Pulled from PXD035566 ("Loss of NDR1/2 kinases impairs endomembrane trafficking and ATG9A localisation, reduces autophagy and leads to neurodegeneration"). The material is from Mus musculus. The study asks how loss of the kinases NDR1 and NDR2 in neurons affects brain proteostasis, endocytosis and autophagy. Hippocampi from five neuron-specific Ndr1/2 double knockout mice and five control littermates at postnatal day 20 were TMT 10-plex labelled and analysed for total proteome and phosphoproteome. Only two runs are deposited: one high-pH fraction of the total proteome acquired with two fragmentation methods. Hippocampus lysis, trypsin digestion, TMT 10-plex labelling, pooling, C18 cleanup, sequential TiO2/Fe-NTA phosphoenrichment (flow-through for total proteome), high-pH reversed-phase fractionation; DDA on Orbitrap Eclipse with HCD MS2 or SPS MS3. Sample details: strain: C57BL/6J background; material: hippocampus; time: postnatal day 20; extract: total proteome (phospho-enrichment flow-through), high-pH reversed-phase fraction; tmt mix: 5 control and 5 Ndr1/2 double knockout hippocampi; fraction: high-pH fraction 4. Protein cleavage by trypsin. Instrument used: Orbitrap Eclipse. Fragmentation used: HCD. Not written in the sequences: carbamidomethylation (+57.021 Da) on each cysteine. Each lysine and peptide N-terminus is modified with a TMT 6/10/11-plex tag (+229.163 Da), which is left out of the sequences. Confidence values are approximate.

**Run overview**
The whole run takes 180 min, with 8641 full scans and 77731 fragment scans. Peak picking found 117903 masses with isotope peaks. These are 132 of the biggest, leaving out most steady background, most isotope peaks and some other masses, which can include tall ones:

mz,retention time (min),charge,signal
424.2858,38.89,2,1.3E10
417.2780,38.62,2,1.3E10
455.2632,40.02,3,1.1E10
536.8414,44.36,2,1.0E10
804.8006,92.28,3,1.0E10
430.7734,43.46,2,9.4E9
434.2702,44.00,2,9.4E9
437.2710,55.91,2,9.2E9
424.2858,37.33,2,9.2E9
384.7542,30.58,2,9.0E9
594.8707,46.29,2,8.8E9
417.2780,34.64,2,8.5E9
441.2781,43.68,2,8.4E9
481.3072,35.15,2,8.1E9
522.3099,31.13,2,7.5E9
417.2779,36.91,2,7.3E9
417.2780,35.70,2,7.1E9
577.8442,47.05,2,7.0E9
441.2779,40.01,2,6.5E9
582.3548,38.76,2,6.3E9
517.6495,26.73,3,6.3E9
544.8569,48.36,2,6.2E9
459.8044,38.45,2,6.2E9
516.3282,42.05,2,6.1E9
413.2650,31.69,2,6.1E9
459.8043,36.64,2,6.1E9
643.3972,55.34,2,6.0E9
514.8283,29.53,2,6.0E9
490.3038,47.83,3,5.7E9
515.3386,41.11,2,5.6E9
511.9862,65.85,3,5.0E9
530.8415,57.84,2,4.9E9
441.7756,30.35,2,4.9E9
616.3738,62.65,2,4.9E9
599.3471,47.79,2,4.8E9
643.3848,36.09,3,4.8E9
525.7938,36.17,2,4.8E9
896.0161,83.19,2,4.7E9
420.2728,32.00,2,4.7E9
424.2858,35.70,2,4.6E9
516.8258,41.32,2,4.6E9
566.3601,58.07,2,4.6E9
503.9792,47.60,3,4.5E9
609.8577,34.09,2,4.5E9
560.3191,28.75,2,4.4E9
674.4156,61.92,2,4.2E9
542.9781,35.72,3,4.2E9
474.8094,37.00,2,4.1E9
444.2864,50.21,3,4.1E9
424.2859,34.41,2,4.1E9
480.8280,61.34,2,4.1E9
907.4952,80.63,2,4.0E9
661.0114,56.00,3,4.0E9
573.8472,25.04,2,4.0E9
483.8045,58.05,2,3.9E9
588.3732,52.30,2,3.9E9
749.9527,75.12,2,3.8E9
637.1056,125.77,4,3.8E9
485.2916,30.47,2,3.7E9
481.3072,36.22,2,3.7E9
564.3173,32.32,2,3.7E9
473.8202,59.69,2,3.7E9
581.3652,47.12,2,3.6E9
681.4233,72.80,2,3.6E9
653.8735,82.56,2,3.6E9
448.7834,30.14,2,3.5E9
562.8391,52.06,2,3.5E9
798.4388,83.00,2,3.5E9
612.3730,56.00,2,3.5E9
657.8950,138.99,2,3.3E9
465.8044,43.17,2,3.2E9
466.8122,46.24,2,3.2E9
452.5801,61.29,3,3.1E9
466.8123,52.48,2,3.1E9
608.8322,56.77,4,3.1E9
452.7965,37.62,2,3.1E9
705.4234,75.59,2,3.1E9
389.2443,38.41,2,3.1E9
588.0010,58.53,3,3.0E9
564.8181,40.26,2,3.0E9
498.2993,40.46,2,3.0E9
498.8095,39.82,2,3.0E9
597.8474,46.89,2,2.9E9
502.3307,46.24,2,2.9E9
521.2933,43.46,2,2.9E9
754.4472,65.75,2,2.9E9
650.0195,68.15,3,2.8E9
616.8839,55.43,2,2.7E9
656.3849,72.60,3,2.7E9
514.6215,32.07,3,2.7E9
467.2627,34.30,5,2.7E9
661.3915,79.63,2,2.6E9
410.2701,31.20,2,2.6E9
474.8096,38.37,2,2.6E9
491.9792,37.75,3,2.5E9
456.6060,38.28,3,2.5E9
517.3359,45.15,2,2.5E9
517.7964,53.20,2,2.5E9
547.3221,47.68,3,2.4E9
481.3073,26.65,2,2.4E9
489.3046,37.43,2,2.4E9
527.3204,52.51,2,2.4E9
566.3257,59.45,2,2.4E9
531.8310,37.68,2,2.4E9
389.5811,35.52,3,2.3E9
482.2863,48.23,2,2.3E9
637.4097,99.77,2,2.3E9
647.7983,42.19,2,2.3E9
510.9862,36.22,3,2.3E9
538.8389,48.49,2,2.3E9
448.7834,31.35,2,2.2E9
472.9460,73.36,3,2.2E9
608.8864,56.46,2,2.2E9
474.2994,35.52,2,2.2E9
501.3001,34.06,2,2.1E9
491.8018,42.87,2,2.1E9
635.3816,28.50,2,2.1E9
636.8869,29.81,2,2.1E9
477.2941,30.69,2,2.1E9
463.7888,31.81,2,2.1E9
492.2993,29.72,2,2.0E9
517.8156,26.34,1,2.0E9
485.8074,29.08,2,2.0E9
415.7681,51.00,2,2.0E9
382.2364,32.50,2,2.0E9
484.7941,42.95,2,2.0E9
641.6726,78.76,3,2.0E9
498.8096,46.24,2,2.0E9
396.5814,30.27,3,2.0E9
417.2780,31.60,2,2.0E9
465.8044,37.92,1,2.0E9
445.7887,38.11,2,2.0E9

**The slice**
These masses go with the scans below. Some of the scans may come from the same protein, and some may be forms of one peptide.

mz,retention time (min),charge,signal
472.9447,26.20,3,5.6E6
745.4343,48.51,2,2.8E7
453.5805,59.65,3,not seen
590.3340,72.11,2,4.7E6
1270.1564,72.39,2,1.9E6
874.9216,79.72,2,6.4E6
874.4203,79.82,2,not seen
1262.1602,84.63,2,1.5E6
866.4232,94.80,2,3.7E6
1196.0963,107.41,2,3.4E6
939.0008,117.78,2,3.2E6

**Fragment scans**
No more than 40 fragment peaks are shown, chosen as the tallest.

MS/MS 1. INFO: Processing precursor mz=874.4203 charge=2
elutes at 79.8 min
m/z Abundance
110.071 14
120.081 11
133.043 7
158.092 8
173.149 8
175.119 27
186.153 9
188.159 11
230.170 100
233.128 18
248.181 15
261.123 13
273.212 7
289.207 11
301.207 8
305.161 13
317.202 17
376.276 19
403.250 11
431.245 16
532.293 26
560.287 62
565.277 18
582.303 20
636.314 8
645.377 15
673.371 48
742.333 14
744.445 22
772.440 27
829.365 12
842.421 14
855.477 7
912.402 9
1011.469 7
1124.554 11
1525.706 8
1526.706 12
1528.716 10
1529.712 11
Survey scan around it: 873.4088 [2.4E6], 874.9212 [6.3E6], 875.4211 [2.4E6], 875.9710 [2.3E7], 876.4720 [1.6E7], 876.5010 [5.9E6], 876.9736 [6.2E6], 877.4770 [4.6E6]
Fragment matches:
mz,ion
175.119,y1+ +R
582.303,y4+ +PYF
742.333,y5+ +C
829.365,y6+ +S
317.202,b1+ +S
431.245,b2+ +N
560.287,b3+ +E
673.371,b4+ +L
772.440,b5+ +V
158.092,y1-NH3+
305.161,y2-NH3+
565.277,y4-NH3+
912.402,y7-CH4SO+
1011.469,y8-CH4SO+
1124.554,y9-CH4SO+
855.477,b6-CH4SO+
289.207,a1+
403.250,a2+
532.293,a3+
645.377,a4+
744.445,a5+
842.421,precursor-CH4SO++
233.128,int PY-CO
261.123,int PY
120.081,F immonium
133.043,C(cam) immonium
230.170,tag ion
Likeliest peptide: SNELVM(+15.99)SCPYFR
Assignment confidence: 99%
Alternative assignments: none found

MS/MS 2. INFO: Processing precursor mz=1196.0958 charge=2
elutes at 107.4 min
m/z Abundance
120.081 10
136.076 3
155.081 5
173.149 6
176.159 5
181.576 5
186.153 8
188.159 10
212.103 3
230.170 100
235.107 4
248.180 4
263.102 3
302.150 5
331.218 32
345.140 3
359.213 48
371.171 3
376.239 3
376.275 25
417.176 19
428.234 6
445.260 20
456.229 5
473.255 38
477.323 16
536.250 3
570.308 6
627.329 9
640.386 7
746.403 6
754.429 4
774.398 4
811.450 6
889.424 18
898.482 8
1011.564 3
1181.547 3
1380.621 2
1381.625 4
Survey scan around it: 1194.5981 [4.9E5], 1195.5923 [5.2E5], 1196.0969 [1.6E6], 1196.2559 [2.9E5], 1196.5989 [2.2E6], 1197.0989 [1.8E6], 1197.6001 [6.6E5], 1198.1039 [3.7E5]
Fragment matches:
mz,ion
376.275,y1+ +K
477.323,y2+ +T
640.386,y3+ +Y
754.429,y4+ +N
811.450,y5+ +G
898.482,y6+ +S
1011.564,y7+ +I
359.213,b1+ +E
473.255,b2+ +N
570.308,b3+ +P
627.329,b4+ +G
774.398,b5+ +F
889.424,b6+ +D
1380.621,b11+
456.229,b2-NH3+
331.218,a1+
445.260,a2+
746.403,a5+
155.081,int PG
212.103,int NP
235.107,int FS
263.102,int FD
302.150,int PGF
345.140,int SGAE
417.176,int PGFD
120.081,F immonium
136.076,Y immonium
230.170,tag ion
1381.625,b11+ iso1
Likeliest peptide: ENPGFDFSGAEISGNYTK
Assignment confidence: 99%
Alternative assignments: none found

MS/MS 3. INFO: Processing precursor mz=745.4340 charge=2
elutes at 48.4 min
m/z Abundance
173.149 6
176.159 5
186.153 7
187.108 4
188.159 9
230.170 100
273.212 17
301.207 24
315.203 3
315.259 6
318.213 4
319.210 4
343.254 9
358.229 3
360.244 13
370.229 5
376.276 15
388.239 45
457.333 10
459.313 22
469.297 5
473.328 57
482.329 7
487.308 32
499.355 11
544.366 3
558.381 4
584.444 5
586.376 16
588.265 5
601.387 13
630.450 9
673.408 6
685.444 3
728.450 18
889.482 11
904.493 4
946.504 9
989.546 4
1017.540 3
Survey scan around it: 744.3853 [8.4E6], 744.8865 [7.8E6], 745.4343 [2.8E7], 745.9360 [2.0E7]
Fragment matches:
mz,ion
376.276,y1+ +K
473.328,y2+ +P
544.366,y3+ +A
601.387,y4+ +G
904.493,y7+ +STD
301.207,b1+ +A
388.239,b2+ +S
487.308,b3+ +V
586.376,b4+ +V
673.408,b5+ +S
889.482,b7+ +TD
946.504,b8+ +G
1017.540,b9+ +A
370.229,b2-H2O+
469.297,b3-H2O+
273.212,a1+
360.244,a2+
459.313,a3+
558.381,a4+
989.546,a9+
187.108,int SV
230.170,tag ion
Likeliest peptide: ASVVSTDGAPK
Assignment confidence: 99%
Alternative assignments: none found

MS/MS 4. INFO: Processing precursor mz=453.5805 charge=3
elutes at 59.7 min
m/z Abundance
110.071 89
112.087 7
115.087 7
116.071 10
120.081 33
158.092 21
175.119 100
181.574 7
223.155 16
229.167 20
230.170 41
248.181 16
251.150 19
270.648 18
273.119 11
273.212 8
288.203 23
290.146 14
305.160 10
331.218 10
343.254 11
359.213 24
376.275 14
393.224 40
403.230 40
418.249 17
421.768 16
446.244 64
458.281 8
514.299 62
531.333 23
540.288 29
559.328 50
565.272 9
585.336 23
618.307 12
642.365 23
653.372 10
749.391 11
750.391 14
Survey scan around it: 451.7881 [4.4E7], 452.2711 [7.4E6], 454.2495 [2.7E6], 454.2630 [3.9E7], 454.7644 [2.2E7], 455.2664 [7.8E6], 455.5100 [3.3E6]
Fragment matches:
mz,ion
175.119,y1+ +R
290.146,y2+ +D
403.230,y3+ +L
540.288,y4+ +H
270.648,y4++
653.372,y5+ +L
359.213,b1+ +E
446.244,b2+ +S
559.328,b3+ +L
158.092,y1-NH3+
273.119,y2-NH3+
642.365,b4-CH4SO+
331.218,a1+
418.249,a2+
531.333,a3+
223.155,int LH-CO
251.150,int LH
110.071,H immonium
112.087,R-NH3 immonium
230.170,tag ion
Likeliest peptide: ESLM(+15.99)LHLDR
Assignment confidence: 99%
Alternative assignments: none found

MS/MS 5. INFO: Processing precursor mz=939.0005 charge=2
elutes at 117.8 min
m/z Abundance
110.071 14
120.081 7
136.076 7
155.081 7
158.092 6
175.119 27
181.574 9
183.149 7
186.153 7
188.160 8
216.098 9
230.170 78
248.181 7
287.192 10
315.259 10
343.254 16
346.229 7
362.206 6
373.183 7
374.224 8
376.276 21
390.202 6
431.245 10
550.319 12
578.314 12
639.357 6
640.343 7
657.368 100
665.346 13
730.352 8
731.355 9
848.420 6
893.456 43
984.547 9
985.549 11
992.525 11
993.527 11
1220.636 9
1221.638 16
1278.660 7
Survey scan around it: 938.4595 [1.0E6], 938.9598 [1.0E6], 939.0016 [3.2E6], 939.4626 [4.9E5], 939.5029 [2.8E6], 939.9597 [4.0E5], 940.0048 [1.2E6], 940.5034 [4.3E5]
Fragment matches:
mz,ion
175.119,y1+ +R
657.368,y6+
984.547,y9+ +VID
287.192,b1+ +G
374.224,b2+ +S
431.245,b3+ +G
578.314,b4+ +F
665.346,b5+ +S
893.456,b7+ +LD
992.525,b8+ +V
1220.636,b10+ +ID
158.092,y1-NH3+
373.183,y3-NH3+
639.357,y6-H2O+
640.343,y6-NH3+
346.229,a2+
550.319,a4+
155.081,int GP
216.098,int SQ
120.081,F immonium
230.170,tag ion
985.549,y9+ iso1
993.527,b8+ iso1
Likeliest peptide: GSGFSLDVIDGPISQR
Assignment confidence: 99%
Alternative assignments: none found

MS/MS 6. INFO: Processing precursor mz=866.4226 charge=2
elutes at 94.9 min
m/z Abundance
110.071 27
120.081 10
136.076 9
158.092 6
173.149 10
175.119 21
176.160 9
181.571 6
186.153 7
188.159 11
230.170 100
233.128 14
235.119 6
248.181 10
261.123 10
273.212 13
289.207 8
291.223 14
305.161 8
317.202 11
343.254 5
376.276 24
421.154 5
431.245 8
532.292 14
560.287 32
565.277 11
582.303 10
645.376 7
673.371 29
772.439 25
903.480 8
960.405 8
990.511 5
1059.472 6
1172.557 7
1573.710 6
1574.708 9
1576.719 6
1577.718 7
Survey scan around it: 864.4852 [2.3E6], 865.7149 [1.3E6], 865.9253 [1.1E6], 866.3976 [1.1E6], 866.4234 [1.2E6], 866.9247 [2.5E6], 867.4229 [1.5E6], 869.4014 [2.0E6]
Against scan 1, the neutral mass is about 16.00 Da lighter. Shared peaks include scan 1's b1+, b2+, b3+, b4+, b5+, y1+ and y4+.
Fragment matches:
mz,ion
175.119,y1+ +R
582.303,y4+ +PYF
960.405,y7+ +MSC
1059.472,y8+ +V
1172.557,y9+ +L
317.202,b1+ +S
431.245,b2+ +N
560.287,b3+ +E
673.371,b4+ +L
772.439,b5+ +V
903.480,b6+ +M
990.511,b7+ +S
158.092,y1-NH3+
305.161,y2-NH3+
565.277,y4-NH3+
289.207,a1+
532.292,a3+
645.376,a4+
233.128,int PY-CO
261.123,int PY
421.154,int CPY
120.081,F immonium
136.076,Y immonium
230.170,tag ion
Likeliest peptide: SNELVMSCPYFR
Assignment confidence: 99%
Alternative assignments: none found

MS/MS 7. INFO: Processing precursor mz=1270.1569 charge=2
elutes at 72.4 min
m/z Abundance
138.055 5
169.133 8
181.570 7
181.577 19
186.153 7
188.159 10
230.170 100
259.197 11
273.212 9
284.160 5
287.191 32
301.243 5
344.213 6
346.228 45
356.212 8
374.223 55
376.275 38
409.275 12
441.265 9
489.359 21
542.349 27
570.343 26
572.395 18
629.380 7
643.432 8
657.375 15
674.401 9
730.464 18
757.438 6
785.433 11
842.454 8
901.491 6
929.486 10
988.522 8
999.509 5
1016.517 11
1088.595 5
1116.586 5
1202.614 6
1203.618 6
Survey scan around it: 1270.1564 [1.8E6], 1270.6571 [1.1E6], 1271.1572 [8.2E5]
Fragment matches:
mz,ion
376.275,y1+ +K
489.359,y2+ +L
287.191,b1+ +G
374.223,b2+ +S
570.343,b4+ +PV
657.375,b5+ +S
785.433,b6+ +Q
842.454,b7+ +G
929.486,b8+ +S
1016.517,b9+ +S
1202.614,b11+ +VS
572.395,y3-CH4SO+
643.432,y4-CH4SO+
730.464,y5-CH4SO+
356.212,b2-H2O+
259.197,a1+
346.228,a2+
542.349,a4+
629.380,a5+
757.438,a6+
901.491,a8+
988.522,a9+
284.160,int SPV
230.170,tag ion
1203.618,b11+ iso1
Likeliest peptide: GSPVSQGSSVSLNSNDSAM(+15.99)LK
Assignment confidence: 99%
Alternative assignments: none found

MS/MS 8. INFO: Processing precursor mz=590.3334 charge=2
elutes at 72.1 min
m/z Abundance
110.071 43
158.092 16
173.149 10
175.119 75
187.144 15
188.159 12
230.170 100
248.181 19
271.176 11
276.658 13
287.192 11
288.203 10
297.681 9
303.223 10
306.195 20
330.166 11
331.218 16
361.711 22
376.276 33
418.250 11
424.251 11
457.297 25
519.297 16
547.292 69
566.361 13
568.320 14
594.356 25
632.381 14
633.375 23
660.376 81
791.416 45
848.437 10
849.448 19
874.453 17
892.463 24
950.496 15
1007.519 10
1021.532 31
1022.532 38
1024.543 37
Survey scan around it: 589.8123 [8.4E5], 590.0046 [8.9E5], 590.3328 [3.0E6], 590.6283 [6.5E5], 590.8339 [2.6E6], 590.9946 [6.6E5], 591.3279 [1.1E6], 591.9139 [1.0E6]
Fragment matches:
mz,ion
175.119,y1+ +R
288.203,y2+ +L
633.375,y5+ +LMT
849.448,y7+ +SE
331.218,b1+ +T
418.250,b2+ +S
547.292,b3+ +E
660.376,b4+ +L
791.416,b5+ +M
892.463,b6+ +T
158.092,y1-NH3+
271.176,y2-NH3+
874.453,b6-H2O+
303.223,a1+
519.297,a3+
632.381,a4+
330.166,int SEL
230.170,tag ion
Likeliest peptide: TSELMTLR
Assignment confidence: 99%
Alternative assignments: none found

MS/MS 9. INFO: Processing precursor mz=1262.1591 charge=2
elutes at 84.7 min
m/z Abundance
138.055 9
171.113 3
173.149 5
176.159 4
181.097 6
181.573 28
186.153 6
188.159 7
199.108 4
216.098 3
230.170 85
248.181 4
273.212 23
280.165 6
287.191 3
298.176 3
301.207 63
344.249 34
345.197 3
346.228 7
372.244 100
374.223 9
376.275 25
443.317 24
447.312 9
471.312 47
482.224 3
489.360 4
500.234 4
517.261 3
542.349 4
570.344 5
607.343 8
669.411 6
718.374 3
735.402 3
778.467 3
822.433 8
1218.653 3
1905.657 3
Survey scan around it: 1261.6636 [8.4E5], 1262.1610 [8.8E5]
Relative to scan 7, the neutral mass is about 16.00 Da lighter. Shared peaks include that scan's b1+, b2+, b4+, y1+ and y2+.
Fragment matches:
mz,ion
376.275,y1+ +K
489.360,y2+ +L
778.467,y5+ +SAM
287.191,b1+ +G
374.223,b2+ +S
570.344,b4+ +PV
346.228,a2+
542.349,a4+
230.170,tag ion
Likeliest peptide: GSPVSQGSSVSLNSNDSAMLK
Assignment confidence: 90%
Alternative assignments: none found

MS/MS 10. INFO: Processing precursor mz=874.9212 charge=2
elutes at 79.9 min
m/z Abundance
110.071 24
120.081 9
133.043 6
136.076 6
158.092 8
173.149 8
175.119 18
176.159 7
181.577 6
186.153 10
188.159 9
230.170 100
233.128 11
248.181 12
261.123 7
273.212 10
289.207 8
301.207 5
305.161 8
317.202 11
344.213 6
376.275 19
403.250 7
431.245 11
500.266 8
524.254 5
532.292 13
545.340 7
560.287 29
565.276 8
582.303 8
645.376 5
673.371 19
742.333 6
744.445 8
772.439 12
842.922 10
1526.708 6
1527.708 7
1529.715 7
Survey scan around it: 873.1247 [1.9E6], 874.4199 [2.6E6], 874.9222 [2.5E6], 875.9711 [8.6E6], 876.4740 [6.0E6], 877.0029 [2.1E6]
Fragment matches:
mz,ion
175.119,y1+ +R
582.303,y4+ +PYF
742.333,y5+ +C
317.202,b1+ +S
431.245,b2+ +N
560.287,b3+ +E
673.371,b4+ +L
772.439,b5+ +V
158.092,y1-NH3+
305.161,y2-NH3+
565.276,y4-NH3+
289.207,a1+
403.250,a2+
532.292,a3+
645.376,a4+
744.445,a5+
120.081,F immonium
133.043,C(cam) immonium
136.076,Y immonium
230.170,tag ion
Likeliest peptide: SNELVM(+15.99)SCPYFR picked at isotope +1
Assignment confidence: 99%
Alternative assignments: none found

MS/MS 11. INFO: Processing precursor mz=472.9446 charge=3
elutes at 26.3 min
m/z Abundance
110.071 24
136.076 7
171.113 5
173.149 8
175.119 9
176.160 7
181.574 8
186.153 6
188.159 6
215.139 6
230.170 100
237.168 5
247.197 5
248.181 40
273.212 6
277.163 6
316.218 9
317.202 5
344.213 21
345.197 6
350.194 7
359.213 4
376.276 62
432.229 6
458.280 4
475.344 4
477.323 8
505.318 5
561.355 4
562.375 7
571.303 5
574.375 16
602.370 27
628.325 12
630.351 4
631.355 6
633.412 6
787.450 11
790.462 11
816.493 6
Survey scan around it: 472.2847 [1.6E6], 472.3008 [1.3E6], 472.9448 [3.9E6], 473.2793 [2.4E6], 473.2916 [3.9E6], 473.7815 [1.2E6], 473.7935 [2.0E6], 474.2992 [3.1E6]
Fragment matches:
mz,ion
376.276,y1+ +K
477.323,y2+ +T
574.375,y3+ +P
317.202,b1+ +S
432.229,b2+ +D
571.303,b3-NH3+
628.325,b4-NH3+
230.170,tag ion
Likeliest peptide: SDRGPTPTK
Assignment confidence: 80%
Alternative assignments: none found

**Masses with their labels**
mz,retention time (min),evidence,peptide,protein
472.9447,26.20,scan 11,SDRGPTPTK (uncertain),"Sipa1l1, if the peptide is right"
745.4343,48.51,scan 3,ASVVSTDGAPK,Sipa1l1
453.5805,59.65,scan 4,ESLM(+15.99)LHLDR,Sipa1l1
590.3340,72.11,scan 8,TSELMTLR,Sipa1l1
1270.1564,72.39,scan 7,GSPVSQGSSVSLNSNDSAM(+15.99)LK,Sipa1l1
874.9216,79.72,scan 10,SNELVM(+15.99)SCPYFR picked at isotope +1,Sipa1l1
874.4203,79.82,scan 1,SNELVM(+15.99)SCPYFR,Sipa1l1
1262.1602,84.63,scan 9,GSPVSQGSSVSLNSNDSAMLK,Sipa1l1
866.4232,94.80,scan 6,SNELVMSCPYFR,Sipa1l1
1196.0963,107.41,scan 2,ENPGFDFSGAEISGNYTK,Nudcd2
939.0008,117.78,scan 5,GSGFSLDVIDGPISQR,Sipa1l1

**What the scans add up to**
- Scans 1, 3, 4, 5, 6, 7, 8, 9 and 10: 6 peptides of Signal-induced proliferation-associated 1-like protein 1 (Sipa1l1, Q8C0T5). These scans cover residues 18-28, 113-133, 254-269, 407-418, 468-476 and 541-548 of its 1782 residues. Scan 11 may belong here too.